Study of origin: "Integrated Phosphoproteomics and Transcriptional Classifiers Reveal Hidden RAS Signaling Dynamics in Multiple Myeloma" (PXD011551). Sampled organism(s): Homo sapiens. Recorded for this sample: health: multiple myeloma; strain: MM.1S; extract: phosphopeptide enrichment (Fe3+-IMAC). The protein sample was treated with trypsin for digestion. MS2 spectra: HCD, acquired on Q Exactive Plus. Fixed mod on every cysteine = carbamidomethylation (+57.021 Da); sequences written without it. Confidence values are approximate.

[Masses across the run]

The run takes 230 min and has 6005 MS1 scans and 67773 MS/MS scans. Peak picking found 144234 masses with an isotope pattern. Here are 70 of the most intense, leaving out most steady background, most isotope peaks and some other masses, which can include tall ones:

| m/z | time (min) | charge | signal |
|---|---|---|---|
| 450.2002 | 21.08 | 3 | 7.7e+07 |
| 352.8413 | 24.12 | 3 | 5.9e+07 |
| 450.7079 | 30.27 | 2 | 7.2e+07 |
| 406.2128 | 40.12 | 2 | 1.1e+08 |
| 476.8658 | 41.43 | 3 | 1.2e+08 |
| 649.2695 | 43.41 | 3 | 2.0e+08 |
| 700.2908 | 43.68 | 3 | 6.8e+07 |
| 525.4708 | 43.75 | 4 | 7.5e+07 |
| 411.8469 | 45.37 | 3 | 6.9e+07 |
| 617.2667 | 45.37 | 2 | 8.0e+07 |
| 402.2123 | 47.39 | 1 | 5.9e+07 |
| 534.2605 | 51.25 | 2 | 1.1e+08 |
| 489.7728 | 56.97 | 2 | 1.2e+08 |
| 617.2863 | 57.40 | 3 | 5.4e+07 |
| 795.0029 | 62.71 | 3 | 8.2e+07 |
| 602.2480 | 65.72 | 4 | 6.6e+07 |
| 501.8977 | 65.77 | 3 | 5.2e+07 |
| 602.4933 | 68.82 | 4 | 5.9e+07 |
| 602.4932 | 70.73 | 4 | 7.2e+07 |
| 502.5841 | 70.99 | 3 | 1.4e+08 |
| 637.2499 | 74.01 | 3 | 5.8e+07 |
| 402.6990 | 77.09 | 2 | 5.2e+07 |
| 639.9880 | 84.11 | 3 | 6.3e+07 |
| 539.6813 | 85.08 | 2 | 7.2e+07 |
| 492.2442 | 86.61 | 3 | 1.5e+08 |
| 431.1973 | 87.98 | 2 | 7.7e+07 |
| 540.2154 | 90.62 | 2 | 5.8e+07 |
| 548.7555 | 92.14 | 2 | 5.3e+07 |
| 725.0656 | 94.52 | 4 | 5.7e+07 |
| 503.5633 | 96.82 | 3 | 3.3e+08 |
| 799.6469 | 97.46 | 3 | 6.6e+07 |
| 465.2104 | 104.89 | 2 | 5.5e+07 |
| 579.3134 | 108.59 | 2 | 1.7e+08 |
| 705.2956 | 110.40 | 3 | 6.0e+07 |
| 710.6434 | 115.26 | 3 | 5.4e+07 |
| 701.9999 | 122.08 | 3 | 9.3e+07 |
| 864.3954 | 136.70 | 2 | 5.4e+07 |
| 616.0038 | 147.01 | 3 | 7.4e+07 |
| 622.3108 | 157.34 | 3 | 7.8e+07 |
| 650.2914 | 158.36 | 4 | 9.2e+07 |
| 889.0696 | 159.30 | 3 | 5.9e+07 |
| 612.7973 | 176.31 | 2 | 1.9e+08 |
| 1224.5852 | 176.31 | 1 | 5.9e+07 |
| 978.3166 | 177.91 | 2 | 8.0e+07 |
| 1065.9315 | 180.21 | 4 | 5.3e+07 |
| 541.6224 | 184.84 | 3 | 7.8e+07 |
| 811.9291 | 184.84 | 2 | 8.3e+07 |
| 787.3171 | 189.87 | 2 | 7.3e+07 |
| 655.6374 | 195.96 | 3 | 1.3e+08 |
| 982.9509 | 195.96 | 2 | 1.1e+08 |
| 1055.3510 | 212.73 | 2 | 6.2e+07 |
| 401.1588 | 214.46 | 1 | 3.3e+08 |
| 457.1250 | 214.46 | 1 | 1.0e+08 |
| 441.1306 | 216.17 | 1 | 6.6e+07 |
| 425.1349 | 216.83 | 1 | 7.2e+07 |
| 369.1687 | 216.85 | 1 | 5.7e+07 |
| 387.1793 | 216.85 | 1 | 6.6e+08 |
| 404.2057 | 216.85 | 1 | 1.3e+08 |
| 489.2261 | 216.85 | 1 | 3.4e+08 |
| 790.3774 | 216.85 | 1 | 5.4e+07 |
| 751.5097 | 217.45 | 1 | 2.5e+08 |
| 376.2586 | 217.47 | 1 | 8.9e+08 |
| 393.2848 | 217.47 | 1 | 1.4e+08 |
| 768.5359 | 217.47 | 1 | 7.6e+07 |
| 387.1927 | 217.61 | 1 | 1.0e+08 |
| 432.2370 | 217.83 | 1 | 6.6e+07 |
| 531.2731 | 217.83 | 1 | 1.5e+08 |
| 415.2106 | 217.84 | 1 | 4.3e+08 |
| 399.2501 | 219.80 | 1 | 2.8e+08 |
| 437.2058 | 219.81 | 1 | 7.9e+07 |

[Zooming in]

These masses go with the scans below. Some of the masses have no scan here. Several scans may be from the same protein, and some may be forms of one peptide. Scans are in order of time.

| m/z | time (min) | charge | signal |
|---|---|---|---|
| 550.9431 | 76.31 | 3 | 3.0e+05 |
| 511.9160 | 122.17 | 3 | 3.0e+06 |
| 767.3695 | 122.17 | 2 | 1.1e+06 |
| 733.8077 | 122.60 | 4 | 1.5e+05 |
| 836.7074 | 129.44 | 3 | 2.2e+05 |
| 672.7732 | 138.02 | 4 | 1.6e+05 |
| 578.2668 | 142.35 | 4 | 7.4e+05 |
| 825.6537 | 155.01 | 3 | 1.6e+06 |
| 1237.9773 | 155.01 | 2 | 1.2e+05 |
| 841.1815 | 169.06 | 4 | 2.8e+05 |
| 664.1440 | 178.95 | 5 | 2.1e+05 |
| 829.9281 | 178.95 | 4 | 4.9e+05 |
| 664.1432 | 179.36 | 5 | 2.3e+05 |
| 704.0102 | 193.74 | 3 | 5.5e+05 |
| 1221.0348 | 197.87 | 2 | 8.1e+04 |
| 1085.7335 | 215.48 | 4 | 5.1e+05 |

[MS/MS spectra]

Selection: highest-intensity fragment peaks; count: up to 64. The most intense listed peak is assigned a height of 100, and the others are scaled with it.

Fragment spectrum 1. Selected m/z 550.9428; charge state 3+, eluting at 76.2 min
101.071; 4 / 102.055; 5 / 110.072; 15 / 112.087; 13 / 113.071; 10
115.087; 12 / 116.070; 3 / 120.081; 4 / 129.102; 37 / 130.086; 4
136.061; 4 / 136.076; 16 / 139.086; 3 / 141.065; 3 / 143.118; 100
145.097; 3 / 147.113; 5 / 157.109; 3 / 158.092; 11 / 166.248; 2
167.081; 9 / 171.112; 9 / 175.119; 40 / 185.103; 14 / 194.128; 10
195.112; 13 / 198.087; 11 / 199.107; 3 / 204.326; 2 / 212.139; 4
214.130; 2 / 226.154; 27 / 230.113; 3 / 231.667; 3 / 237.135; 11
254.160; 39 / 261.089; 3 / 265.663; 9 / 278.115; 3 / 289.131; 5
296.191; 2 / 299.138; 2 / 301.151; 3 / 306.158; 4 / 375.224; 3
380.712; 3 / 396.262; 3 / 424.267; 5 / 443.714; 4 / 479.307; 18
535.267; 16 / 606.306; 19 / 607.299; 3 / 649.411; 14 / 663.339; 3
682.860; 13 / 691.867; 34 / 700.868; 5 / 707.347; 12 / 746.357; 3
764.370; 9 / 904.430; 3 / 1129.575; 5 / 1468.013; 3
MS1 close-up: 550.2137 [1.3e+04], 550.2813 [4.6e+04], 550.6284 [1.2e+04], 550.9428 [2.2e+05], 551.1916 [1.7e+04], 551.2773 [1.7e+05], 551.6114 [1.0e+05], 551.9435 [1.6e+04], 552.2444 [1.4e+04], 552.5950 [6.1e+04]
Top hit: GLPRPKS(ph)AGTATQMR [99%]
From: Bcl2-associated agonist of cell death (BAD, Q92934)
Fragment assignments: y1 175.119, y2 306.158, y4 535.267, y5 606.306, y6 707.347, y7 764.370, b2 171.112, b4 424.267, b6 649.411, y1-H2O 157.109, y1-NH3 158.092, y2-NH3 289.131, y7-H2O 746.357, y9-H3PO4 904.430, y11-H3PO4 1129.575, y13-H3PO4 2+ 691.867, a2 143.118, internal PK 226.154, internal TQ 230.113, internal PR 254.160, internal ATQ 301.151, internal PRPK 479.307, Imm-Q 101.071, Imm-R-NH3 112.087

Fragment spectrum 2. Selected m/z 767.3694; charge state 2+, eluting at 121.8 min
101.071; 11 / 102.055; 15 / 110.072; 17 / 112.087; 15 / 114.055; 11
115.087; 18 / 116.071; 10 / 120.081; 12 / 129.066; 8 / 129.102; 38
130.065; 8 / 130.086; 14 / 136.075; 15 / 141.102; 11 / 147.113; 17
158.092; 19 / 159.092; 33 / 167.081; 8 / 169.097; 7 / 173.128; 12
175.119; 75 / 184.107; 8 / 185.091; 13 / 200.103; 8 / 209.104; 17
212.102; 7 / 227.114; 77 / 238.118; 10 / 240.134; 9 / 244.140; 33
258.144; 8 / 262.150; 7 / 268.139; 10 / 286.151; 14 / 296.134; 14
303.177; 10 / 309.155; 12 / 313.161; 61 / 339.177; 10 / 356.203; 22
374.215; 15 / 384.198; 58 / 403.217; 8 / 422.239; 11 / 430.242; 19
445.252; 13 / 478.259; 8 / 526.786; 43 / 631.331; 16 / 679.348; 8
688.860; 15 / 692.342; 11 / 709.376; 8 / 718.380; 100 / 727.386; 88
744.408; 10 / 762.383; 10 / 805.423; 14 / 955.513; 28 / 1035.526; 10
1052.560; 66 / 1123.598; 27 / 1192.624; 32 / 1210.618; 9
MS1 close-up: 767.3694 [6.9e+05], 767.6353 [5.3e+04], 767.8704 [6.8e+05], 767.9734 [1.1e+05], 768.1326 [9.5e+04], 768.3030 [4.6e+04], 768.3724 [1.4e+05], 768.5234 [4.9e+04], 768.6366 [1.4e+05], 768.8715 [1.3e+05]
Top hit: SRS(ph)APPNLWAAQR [99%]
From: Bcl2-associated agonist of cell death (BAD, Q92934)
Fragment assignments: y1 175.119, y2 303.177, y3 374.215, y4 445.252, y5 631.331, y6 744.408, y8 955.513, y8 2+ 478.259, y9 1052.560, y9 2+ 526.786, y10 1123.598, b2 244.140, y1-NH3 158.092, y2-NH3 286.151, y3-H2O 356.203, y6-NH3 727.386, y11-H3PO4 1192.624, b2-NH3 227.114, b3-H3PO4 313.161, b4-H3PO4 384.198, b7-H3PO4 692.342, b8-H3PO4 2+ 403.217, parent-H3PO4 2+ 718.380, internal AP-CO 141.102, internal AP 169.097, internal PN-CO 184.107, internal AQ 200.103, internal PN 212.102, internal PPN 309.155, internal PPNL 422.239, Imm-Q 101.071, Imm-R-NH3 112.087, Imm-W 159.092

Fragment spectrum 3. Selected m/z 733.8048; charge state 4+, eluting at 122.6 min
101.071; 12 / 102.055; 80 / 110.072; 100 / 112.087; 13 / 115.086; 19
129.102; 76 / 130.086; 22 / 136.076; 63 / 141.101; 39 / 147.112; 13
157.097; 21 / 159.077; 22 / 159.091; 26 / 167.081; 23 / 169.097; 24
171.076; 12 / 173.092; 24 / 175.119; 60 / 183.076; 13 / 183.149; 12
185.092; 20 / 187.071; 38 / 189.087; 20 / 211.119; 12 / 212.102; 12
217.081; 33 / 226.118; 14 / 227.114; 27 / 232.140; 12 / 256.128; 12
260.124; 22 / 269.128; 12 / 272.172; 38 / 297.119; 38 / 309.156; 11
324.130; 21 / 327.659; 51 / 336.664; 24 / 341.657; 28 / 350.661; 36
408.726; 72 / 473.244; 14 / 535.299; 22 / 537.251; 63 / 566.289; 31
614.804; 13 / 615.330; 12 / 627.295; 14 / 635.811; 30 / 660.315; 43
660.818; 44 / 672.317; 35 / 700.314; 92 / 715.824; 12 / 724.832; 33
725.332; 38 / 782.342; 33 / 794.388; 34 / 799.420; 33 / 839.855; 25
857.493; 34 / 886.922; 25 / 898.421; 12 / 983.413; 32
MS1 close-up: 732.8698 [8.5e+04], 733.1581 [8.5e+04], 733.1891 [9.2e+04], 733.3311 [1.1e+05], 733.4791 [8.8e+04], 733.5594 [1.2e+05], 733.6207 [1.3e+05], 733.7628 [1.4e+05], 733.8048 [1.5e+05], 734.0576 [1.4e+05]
Top hit: SRHS(ph)SYPAGTEDDEGMGEEPSPFRGR with an M+1 precursor [40%]; alternatively SRHSS(ph)YPAGTEDDEGMGEEPSPFRGR with an M+1 precursor [30%]; alternatively S(ph)RHSSYPAGTEDDEGMGEEPSPFRGR with an M+1 precursor [25%]
The doubt is over which residue is modified.
From: Bcl2-associated agonist of cell death (BAD, Q92934)
Fragment assignments for the first candidate: y1 175.119, y2 232.140, y3 3+ 130.086, y7 2+ 408.726, y8 2+ 473.244, y10 2+ 566.289, y12 2+ 660.315, y13 2+ 724.832, y14 2+ 782.342, y15 2+ 839.855, y18 2+ 983.413, y5-NH3 615.330, y7-NH3 799.420, y13-H2O 2+ 715.824, b2-NH3 227.114, b5-H3PO4 537.251, b5-H3PO4 2+ 269.128, b6-H3PO4 700.314, b6-H3PO4 2+ 350.661, internal PA-CO 141.101, internal PS-CO 157.097, internal GT 159.077, internal PS-H2O 167.081, internal PA 169.097, internal PS 185.092, internal EG 187.071, internal PAG 226.118, Imm-E 102.055, Imm-H 110.072, Imm-R-NH3 112.087, Imm-Y 136.076, y12 2+ isotope 660.818, y13 2+ isotope 725.332

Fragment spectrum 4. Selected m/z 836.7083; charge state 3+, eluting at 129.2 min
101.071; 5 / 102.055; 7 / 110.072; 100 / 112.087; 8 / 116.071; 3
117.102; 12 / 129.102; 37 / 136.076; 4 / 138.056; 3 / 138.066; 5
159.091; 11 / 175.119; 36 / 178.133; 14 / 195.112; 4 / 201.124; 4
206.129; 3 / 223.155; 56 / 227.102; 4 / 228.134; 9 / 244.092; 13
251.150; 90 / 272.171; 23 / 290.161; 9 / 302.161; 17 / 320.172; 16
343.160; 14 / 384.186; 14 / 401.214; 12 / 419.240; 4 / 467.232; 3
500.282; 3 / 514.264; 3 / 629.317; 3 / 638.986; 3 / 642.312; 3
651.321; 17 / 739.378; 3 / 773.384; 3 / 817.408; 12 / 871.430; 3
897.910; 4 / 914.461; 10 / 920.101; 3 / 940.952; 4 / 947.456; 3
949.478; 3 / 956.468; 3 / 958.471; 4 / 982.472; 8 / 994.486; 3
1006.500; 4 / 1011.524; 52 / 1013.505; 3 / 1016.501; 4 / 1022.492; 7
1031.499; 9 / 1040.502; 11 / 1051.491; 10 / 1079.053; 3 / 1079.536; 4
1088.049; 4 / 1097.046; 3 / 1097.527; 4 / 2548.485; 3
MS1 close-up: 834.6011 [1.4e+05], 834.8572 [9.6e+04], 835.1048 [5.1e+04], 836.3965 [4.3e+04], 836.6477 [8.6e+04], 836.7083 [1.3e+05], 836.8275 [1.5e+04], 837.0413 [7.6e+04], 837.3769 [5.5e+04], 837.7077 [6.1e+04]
Top hit: HLS(ph)VSSQNPGRSS(ph)PPPGYVPER [65%]; alternatively HLS(ph)VSSQNPGRS(ph)SPPPGYVPER [15%]
The doubt is over which residue is modified.
From: Mitogen-activated protein kinase kinase kinase 3 (MAP3K3, Q99759), if the peptide is right
Fragment assignments for the first candidate: y1 175.119, y3 401.214, y4 500.282, y9 1011.524, b2 251.150, y3-NH3 384.186, y14-H3PO4 2+ 739.378, y18-H3PO4 2+ 947.456, b3-H3PO4 320.172, b4-H3PO4 419.240, a2 223.155, internal PP 195.112, internal PE 227.102, internal PPGYV 514.264, Imm-Q 101.071, Imm-E 102.055, Imm-H 110.072, Imm-R-NH3 112.087, Imm-Y 136.076

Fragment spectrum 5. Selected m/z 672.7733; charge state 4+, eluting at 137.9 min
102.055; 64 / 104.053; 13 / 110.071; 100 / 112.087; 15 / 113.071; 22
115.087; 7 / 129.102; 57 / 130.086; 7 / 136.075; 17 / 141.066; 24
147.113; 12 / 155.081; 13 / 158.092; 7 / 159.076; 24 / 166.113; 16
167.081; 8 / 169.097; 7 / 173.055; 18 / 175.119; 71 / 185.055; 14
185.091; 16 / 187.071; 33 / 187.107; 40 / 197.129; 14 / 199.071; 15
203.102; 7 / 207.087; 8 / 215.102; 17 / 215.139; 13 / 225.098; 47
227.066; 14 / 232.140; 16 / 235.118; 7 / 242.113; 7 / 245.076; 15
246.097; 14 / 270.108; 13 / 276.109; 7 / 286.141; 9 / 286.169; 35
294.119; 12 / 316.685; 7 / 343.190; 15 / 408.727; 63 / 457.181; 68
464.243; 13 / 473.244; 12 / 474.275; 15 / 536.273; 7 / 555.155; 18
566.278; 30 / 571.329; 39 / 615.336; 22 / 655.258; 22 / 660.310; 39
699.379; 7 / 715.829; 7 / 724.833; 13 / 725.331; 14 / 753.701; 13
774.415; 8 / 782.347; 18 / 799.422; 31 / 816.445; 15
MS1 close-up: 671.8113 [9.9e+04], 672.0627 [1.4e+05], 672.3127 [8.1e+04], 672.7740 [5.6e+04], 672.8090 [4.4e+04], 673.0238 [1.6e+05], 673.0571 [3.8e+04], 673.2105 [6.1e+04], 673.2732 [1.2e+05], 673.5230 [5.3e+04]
Top hit: HSS(ph)YPAGTEDDEGMGEEPSPFRGR [85%]; alternatively HS(ph)SYPAGTEDDEGMGEEPSPFRGR [10%]; alternatively HSSYPAGT(ph)EDDEGMGEEPSPFRGR [5%]
The doubt is over which residue is modified.
From: Bcl2-associated agonist of cell death (BAD, Q92934)
Fragment assignments for the first candidate: y1 175.119, y2 232.140, y3 3+ 130.086, y5 2+ 316.685, y7 816.445, y7 2+ 408.727, y8 2+ 473.244, y10 2+ 566.278, y12 2+ 660.310, y13 2+ 724.833, y14 2+ 782.347, b2 225.098, b4 555.155, y1-NH3 158.092, y5-NH3 615.336, y7-NH3 799.422, y8-H2O 2+ 464.243, y13-H2O 2+ 715.829, b2-H2O 207.087, b3-H3PO4 294.119, b4-H3PO4 457.181, internal GT-H2O 141.066, internal GT 159.076, internal PS-H2O 167.081, internal PA 169.097, internal PS 185.091, internal EG 187.071, internal ED-H2O 227.066, internal ED 245.076, Imm-E 102.055, Imm-M 104.053, Imm-H 110.071, Imm-R-NH3 112.087, Imm-Y 136.075, y13 2+ isotope 725.331

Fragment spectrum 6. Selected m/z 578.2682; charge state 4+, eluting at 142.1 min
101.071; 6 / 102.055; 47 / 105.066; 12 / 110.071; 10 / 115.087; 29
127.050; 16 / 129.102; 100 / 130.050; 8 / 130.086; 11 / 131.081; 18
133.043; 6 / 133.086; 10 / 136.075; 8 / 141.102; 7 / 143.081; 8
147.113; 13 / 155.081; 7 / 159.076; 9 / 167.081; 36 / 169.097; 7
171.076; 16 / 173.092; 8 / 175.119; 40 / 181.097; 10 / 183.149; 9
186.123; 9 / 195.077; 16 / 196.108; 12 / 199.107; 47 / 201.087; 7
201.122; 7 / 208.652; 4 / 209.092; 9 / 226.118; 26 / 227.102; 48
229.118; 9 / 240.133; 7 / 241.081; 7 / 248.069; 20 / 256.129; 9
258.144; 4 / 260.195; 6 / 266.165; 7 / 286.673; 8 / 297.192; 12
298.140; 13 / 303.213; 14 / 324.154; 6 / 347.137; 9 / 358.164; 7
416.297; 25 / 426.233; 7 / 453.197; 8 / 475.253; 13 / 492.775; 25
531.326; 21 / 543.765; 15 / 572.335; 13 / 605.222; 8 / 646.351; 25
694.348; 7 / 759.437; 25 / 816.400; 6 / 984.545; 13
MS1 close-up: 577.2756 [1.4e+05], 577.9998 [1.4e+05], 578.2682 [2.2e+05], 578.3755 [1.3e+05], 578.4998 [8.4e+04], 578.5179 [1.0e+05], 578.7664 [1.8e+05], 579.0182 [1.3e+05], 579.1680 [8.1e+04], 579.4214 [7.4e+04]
Top hit: TS(ph)PLKDNPS(ph)PEPQLDDIKR [80%]; alternatively T(ph)SPLKDNPS(ph)PEPQLDDIKR [10%]
The doubt is over which residue is modified.
From: ELL-associated factor 1 (EAF1, Q96JC9)
Fragment assignments for the first candidate: y1 175.119, y2 303.213, y3 416.297, y3 2+ 208.652, y4 531.326, y4 2+ 266.165, y5 646.351, y6 759.437, y8 984.545, y8 2+ 492.775, b2-H3PO4 171.076, internal PEP 324.154, Imm-Q 101.071, Imm-E 102.055

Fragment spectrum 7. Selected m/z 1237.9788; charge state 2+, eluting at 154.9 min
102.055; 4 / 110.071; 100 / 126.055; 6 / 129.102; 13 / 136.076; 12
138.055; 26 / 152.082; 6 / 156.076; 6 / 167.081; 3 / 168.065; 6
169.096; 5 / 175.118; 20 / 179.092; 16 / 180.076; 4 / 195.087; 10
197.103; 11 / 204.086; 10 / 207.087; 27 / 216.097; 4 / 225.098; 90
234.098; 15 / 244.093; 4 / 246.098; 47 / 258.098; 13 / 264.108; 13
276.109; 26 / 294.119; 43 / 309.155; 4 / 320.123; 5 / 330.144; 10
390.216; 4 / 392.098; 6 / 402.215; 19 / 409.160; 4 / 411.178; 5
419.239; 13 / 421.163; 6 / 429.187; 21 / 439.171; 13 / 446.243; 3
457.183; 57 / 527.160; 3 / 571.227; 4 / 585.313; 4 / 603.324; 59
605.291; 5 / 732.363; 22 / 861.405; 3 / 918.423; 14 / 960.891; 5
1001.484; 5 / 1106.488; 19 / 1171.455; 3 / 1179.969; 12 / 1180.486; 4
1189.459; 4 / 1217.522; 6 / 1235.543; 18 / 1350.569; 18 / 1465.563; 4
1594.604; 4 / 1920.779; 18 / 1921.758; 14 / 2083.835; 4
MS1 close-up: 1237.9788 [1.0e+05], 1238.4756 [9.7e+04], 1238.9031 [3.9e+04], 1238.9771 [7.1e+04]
Compared with scan 5, this peptide measures about 213.12 Da lighter. The peaks in common include that scan's b2 and y1. Shifted by that mass: that scan's y7 to 603.324 (y5 here).
Top hit: HSS(ph)YPAGTEDDEGMGEEPSPFR [90%]; alternatively HS(ph)SYPAGTEDDEGMGEEPSPFR [10%]
The doubt is over which residue is modified.
From: Bcl2-associated agonist of cell death (BAD, Q92934)
Fragment assignments for the first candidate: y1 175.118, y3 419.239, y5 603.324, y6 732.363, y7 861.405, y8 918.423, y10 1106.488, y11 1235.543, y12 1350.569, y13 1465.563, y14 1594.604, y18 1920.779, y18 2+ 960.891, y19 2083.835, b2 225.098, b3 392.098, y3-NH3 402.215, y5-H2O 585.313, y11-H2O 1217.522, b2-H2O 207.087, b3-H3PO4 294.119, b4-H3PO4 457.183, a2 197.103, internal PA 169.096, Imm-E 102.055, Imm-H 110.071, Imm-Y 136.076

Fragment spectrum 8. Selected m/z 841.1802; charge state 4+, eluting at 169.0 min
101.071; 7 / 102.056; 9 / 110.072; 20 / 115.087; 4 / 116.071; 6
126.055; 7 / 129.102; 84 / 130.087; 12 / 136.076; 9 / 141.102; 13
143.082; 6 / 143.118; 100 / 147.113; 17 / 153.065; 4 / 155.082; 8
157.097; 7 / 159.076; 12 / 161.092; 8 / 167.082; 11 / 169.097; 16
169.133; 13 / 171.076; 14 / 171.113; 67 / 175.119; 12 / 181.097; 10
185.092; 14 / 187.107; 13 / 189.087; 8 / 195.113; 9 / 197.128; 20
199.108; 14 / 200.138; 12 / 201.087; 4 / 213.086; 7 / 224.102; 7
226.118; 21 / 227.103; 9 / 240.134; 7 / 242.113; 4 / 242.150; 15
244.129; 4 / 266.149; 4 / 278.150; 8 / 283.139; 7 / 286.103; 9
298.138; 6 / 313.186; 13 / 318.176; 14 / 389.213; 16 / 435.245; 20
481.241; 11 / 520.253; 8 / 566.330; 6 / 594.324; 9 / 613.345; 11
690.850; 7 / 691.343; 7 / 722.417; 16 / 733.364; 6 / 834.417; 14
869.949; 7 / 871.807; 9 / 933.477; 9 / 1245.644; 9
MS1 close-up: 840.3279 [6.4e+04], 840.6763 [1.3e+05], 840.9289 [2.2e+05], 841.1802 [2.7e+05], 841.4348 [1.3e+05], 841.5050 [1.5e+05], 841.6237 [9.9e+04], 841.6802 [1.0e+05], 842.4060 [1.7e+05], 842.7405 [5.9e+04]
Top hit: GIASTSDPPTANIKPTPVVST(ph)PSKVTAAAMAGNK with an M+2 precursor [25%]; alternatively GIASTSDPPTANIKPT(ph)PVVSTPSKVTAAAMAGNK with an M+2 precursor [20%]; alternatively GIASTSDPPTANIKPTPVVS(ph)TPSKVTAAAMAGNK with an M+2 precursor [15%]; alternatively GIASTS(ph)DPPTANIKPTPVVSTPSKVTAAAMAGNK with an M+2 precursor [15%]
The doubt is over which residue is modified.
From: Nucleoprotein TPR (TPR, P12270), if the peptide is right
Fragment assignments for the first candidate: y1 147.113, y3 318.176, y4 389.213, y4 2+ 195.113, y5 520.253, y8 733.364, y9 834.417, y10 933.477, y13 1245.644, b2 171.113, b3 242.150, y1-H2O 129.102, y1-NH3 130.087, y2-NH3 244.129, a2 143.118, internal PSK 313.186, internal PPTAN 481.241, internal PPTANI 594.324

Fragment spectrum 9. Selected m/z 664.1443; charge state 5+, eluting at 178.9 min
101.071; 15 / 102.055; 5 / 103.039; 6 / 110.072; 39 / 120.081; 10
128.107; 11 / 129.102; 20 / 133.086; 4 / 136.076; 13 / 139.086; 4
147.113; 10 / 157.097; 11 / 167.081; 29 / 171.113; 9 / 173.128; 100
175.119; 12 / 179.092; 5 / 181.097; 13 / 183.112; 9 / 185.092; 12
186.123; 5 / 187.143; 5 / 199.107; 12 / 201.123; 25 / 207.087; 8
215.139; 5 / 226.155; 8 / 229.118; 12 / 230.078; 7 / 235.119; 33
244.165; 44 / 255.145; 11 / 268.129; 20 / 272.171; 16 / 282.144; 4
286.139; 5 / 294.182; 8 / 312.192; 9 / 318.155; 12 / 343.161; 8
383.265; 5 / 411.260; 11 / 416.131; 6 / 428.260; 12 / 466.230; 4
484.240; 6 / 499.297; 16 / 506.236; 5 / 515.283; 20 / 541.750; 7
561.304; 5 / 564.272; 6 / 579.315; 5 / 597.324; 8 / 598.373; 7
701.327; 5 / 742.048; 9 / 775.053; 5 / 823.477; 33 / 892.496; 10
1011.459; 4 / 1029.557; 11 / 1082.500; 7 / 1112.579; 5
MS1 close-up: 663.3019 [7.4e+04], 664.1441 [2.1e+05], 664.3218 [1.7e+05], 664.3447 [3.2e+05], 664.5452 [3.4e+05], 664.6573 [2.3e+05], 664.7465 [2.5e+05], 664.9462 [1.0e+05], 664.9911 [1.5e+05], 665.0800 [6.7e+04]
Top hit: TVPSTPTLVVPHRTDGFAEAIHS(ph)PQVAGVPR [90%]
From: Nucleoprotein TPR (TPR, P12270)
Fragment assignments: y1 175.119, y2 272.171, y3 2+ 186.123, y4 428.260, y5 499.297, y6 598.373, y8 823.477, y10 2+ 564.272, b2 201.123, y2-NH3 255.145, y9-H3PO4 892.496, y10-H3PO4 1029.557, y10-H3PO4 2+ 515.283, y21-H3PO4 2+ 1112.579, b2-H2O 183.112, a2 173.128, internal GV-CO 129.102, internal GV 157.097, internal PS-H2O 167.081, internal VA 171.113, internal TP-H2O 181.097, internal PS 185.092, internal TL-CO 187.143, internal TP 199.107, internal TL 215.139, internal PH 235.119, internal PST-H2O 268.129, internal PST 286.139, internal PTL-H2O 294.182, internal PTL 312.192, internal PTLV 411.260, internal PSTPT 484.240, internal PSTPTL 597.324, Imm-Q 101.071, Imm-E 102.055, Imm-H 110.072, Imm-F 120.081

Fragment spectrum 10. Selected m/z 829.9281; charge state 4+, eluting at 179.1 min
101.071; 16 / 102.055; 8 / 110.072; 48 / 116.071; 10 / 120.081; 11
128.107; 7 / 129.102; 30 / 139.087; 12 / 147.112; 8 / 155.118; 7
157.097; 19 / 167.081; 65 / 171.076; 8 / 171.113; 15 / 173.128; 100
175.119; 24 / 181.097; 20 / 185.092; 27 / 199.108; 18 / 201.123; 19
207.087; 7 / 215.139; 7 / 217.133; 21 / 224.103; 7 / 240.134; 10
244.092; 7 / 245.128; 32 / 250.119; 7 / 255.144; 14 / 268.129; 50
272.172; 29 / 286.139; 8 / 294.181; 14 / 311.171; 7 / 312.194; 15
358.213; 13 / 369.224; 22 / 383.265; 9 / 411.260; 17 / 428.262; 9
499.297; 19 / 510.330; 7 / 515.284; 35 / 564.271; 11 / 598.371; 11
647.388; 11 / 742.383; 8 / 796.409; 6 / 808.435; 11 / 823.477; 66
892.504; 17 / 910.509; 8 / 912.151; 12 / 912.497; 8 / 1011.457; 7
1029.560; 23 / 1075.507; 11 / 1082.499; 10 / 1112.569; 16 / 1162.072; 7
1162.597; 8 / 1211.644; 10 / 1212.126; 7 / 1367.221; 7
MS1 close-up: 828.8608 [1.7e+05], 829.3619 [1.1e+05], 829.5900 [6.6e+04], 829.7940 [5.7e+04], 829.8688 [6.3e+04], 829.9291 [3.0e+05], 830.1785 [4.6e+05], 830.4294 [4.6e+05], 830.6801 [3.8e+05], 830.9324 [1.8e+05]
Same neutral mass as scan 9, at another charge and at about the same time. The peaks in common include that scan's b2, y1, y2, y4, y5, y6, y8 and y10 2+.
Top hit: TVPSTPTLVVPHRTDGFAEAIHS(ph)PQVAGVPR [90%]
From: Nucleoprotein TPR (TPR, P12270)
Fragment assignments: y1 175.119, y2 272.172, y4 428.262, y5 499.297, y6 598.371, y8 823.477, y10 2+ 564.271, b2 201.123, y2-NH3 255.144, y9-H3PO4 892.504, y10-H3PO4 1029.560, y10-H3PO4 2+ 515.284, y21-H3PO4 2+ 1112.569, y23-H3PO4 2+ 1211.644, y26-H3PO4 2+ 1367.221, a2 173.128, internal GV-CO 129.102, internal GV 157.097, internal PS-H2O 167.081, internal VA 171.113, internal TP-H2O 181.097, internal PS 185.092, internal TP 199.108, internal TL 215.139, internal PST-H2O 268.129, internal PST 286.139, internal PTL-H2O 294.181, internal PTL 312.194, internal PTLV 411.260, internal PTLVV 510.330, Imm-Q 101.071, Imm-E 102.055, Imm-H 110.072, Imm-F 120.081

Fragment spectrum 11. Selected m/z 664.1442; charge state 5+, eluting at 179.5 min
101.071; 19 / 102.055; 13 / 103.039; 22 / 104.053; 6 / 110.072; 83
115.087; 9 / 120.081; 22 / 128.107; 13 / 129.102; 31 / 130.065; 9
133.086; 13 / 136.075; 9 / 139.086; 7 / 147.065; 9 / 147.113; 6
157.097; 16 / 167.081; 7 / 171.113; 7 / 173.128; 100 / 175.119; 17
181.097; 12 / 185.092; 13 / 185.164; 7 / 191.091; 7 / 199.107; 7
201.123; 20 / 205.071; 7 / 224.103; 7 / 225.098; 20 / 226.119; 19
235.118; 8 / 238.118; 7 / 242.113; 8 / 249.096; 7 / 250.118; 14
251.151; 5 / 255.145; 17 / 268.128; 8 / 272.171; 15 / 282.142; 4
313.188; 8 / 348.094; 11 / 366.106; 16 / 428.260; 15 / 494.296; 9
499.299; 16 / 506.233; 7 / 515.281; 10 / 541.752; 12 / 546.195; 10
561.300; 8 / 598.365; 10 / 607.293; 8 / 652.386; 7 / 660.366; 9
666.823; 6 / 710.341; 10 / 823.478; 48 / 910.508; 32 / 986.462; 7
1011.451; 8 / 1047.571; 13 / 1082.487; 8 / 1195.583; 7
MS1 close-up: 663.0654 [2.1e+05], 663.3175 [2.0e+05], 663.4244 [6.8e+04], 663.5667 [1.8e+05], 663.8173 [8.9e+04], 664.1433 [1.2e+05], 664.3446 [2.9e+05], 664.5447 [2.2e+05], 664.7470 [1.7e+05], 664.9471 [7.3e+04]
The same precursor as scan 9. A modification may sit on another residue here, which would move the fragments between the two sites. The peaks in common include scan 9's b2, y1, y2, y4, y5, y6 and y8.
Top hit: TVPST(ph)PTLVVPHRTDGFAEAIHSPQVAGVPR [50%]; alternatively TVPS(ph)TPTLVVPHRTDGFAEAIHSPQVAGVPR [20%]; alternatively TVPSTPT(ph)LVVPHRTDGFAEAIHSPQVAGVPR [10%]
The doubt is over which residue is modified.
From: Nucleoprotein TPR (TPR, P12270)
Fragment assignments for the first candidate: y1 175.119, y2 272.171, y4 428.260, y5 499.299, y6 598.365, y8 823.478, y9 910.508, y10 1047.571, b2 201.123, y2-NH3 255.145, y10-H2O 2+ 515.281, b22-NH3 2+ 1195.583, a2 173.128, internal GV-CO 129.102, internal GV 157.097, internal PS-H2O 167.081, internal VA 171.113, internal PT-H2O 181.097, internal PS 185.092, internal PT 199.107, internal HS 225.098, internal PQ 226.119, internal PH 235.118, internal IH 251.151, internal PST(ph)-H2O 348.094, internal PST(ph) 366.106, internal PHRTD 607.293, Imm-Q 101.071, Imm-E 102.055, Imm-H 110.072, Imm-F 120.081

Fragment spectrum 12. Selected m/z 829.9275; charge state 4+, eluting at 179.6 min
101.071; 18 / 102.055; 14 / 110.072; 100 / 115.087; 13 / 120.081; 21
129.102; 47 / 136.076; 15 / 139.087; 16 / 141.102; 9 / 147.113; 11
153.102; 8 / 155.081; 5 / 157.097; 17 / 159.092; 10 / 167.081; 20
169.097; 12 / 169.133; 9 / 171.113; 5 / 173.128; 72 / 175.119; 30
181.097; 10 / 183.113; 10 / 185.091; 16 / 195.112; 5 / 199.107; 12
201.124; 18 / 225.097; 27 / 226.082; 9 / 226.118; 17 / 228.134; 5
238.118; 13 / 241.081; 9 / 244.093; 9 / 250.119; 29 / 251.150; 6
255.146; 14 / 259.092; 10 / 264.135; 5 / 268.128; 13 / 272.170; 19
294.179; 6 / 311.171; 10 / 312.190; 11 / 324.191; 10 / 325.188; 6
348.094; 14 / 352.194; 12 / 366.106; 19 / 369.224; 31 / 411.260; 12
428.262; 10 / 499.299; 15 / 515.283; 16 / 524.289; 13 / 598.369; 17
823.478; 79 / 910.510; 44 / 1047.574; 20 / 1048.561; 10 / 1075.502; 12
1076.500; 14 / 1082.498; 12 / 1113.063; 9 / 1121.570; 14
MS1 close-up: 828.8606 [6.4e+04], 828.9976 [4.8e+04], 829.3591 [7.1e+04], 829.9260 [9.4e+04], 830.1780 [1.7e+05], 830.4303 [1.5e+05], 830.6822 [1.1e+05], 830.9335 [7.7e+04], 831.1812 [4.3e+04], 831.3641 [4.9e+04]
Same precursor as scan 10 and at about the same time. A modification may sit on another residue here, which would move the fragments between the two sites. Recurring here: that scan's b2, y1, y2, y4, y5, y6 and y8.
Top hit: TVPST(ph)PTLVVPHRTDGFAEAIHSPQVAGVPR [55%]; alternatively TVPS(ph)TPTLVVPHRTDGFAEAIHSPQVAGVPR [20%]; alternatively TVPSTPT(ph)LVVPHRTDGFAEAIHSPQVAGVPR [10%]
The doubt is over which residue is modified.
From: Nucleoprotein TPR (TPR, P12270)
Fragment assignments for the first candidate: y1 175.119, y2 272.170, y4 428.262, y5 499.299, y6 598.369, y8 823.478, y9 910.510, y10 1047.574, y10 2+ 524.289, y21 2+ 1121.570, b2 201.124, y2-NH3 255.146, y10-H2O 2+ 515.283, y21-NH3 2+ 1113.063, b2-H2O 183.113, a2 173.128, internal GV-CO 129.102, internal GV 157.097, internal PS-H2O 167.081, internal VA 171.113, internal PT-H2O 181.097, internal PS 185.091, internal PT 199.107, internal HS 225.097, internal PQ 226.118, internal QV 228.134, internal IH 251.150, internal PTL-H2O 294.179, internal PTL 312.190, internal PQV 325.188, internal PST(ph)-H2O 348.094, internal PST(ph) 366.106, internal PTLV 411.260, Imm-Q 101.071, Imm-E 102.055, Imm-H 110.072, Imm-F 120.081

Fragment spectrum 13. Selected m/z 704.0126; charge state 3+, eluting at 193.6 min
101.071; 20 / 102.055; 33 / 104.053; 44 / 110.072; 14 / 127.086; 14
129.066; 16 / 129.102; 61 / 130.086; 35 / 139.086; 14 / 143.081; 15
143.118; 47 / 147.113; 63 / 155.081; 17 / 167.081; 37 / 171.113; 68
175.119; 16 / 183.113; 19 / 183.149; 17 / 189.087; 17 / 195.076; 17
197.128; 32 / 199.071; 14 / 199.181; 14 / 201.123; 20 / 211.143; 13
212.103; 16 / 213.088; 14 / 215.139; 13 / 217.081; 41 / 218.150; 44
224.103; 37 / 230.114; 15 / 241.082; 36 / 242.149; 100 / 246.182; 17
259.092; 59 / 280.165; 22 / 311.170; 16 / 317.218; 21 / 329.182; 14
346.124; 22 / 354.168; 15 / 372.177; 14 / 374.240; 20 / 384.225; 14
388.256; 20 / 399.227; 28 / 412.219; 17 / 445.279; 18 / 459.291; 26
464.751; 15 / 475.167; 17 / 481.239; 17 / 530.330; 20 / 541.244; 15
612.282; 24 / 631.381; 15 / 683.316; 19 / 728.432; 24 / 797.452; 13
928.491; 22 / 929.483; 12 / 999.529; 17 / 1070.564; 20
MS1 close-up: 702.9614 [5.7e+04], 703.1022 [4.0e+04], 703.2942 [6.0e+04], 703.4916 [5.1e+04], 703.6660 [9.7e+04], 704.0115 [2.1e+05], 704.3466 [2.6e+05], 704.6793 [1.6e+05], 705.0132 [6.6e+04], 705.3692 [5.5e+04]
Top hit: GAILSEEELAAMS(ph)PTAAAVAK [99%]
From: Nucleoprotein TPR (TPR, P12270)
Fragment assignments: y1 147.113, y2 218.150, y3 317.218, y4 388.256, y5 459.291, y6 530.330, y7 631.381, y8 728.432, b2 129.066, b3 242.149, y1-H2O 129.102, y1-NH3 130.086, y2-NH3 201.123, y9-H3PO4 797.452, y9-H3PO4 2+ 399.227, y10-H3PO4 928.491, y10-H3PO4 2+ 464.751, y11-H3PO4 999.529, y12-H3PO4 1070.564, a2 101.071, internal SEE 346.124, internal EEL-H2O 354.168, internal EEL 372.177, internal PTAAA 412.219, internal SEEE 475.167, Imm-E 102.055, Imm-M 104.053

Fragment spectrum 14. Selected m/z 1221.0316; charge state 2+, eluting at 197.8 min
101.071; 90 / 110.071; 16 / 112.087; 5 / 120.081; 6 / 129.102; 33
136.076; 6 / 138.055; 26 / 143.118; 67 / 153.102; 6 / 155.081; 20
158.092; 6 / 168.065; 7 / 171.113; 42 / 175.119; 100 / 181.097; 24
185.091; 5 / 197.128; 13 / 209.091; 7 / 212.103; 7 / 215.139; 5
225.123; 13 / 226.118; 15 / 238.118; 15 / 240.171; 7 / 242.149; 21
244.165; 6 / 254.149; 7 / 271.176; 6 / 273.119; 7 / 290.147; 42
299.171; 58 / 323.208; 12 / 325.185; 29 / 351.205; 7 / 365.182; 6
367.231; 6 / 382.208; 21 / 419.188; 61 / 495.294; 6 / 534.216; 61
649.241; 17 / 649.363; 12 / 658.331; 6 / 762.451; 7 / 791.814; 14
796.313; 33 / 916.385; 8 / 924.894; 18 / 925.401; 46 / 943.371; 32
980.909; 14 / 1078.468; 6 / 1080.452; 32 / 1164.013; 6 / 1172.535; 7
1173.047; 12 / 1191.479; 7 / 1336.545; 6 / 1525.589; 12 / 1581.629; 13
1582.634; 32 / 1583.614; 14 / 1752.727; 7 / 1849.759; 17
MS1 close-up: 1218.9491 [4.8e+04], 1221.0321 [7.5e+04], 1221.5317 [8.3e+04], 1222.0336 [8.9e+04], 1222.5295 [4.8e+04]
Top hit: GLQLT(ph)PGIGGMQQHFFDDEDR [98%]
From: Nucleoprotein TPR (TPR, P12270)
Fragment assignments: y1 175.119, y2 290.147, y3 419.188, y4 534.216, y5 649.241, y6 796.313, y7 943.371, y8 1080.452, y10 1336.545, y13 1581.629, y16 2+ 924.894, b2 171.113, b3 299.171, y1-NH3 158.092, y2-NH3 273.119, y9-NH3 1191.479, y16-NH3 2+ 916.385, b2-H2O 153.102, b5-H3PO4 495.294, b7-H3PO4 649.363, b8-H3PO4 762.451, a2 143.118, a3 271.176, internal PG 155.081, internal LQ 242.149, internal PGIG 325.185, internal PGIGG 382.208, Imm-Q 101.071, Imm-H 110.071, Imm-R-NH3 112.087, Imm-F 120.081

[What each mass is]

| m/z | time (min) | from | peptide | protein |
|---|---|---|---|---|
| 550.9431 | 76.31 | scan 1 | GLPRPKS(ph)AGTATQMR | BAD |
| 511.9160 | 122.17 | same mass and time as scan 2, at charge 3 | SRS(ph)APPNLWAAQR | BAD |
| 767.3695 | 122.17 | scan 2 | SRS(ph)APPNLWAAQR | BAD |
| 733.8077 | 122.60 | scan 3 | SRHS(ph)SYPAGTEDDEGMGEEPSPFRGR with an M+1 precursor (site uncertain) | BAD |
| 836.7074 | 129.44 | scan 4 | HLS(ph)VSSQNPGRSS(ph)PPPGYVPER (uncertain) | MAP3K3, if the peptide is right |
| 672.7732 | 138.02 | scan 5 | HSS(ph)YPAGTEDDEGMGEEPSPFRGR (site uncertain) | BAD |
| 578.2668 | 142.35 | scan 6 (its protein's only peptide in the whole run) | TS(ph)PLKDNPS(ph)PEPQLDDIKR (site uncertain) | EAF1 (rests on one peptide) |
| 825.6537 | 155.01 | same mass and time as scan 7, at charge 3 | HSS(ph)YPAGTEDDEGMGEEPSPFR (site uncertain) | BAD |
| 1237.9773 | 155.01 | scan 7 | HSS(ph)YPAGTEDDEGMGEEPSPFR (site uncertain) | BAD |
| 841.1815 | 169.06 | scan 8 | GIASTSDPPTANIKPTPVVST(ph)PSKVTAAAMAGNK with an M+2 precursor (only a guess) | TPR, if the peptide is right |
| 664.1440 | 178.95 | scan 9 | TVPSTPTLVVPHRTDGFAEAIHS(ph)PQVAGVPR | TPR |
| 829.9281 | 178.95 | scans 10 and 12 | TVPSTPTLVVPHRTDGFAEAIHS(ph)PQVAGVPR | TPR |
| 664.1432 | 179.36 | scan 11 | TVPST(ph)PTLVVPHRTDGFAEAIHSPQVAGVPR (site uncertain) | TPR |
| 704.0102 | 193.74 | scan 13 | GAILSEEELAAMS(ph)PTAAAVAK | TPR |
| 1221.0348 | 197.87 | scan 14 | GLQLT(ph)PGIGGMQQHFFDDEDR | TPR |
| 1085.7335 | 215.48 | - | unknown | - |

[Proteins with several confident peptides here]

- Scans 1, 2, 3, 5 and 7: 5 peptides of Bcl2-associated agonist of cell death (BAD, Q92934). These scans cover residues 71-109 and 128-142 of its 168 residues.
- Scans 9, 10, 11, 12, 13 and 14: 3 peptides of Nucleoprotein TPR (TPR, P12270). These scans cover residues 367-387 and 2112-2163 of its 2363 residues. Scan 8 may belong here too.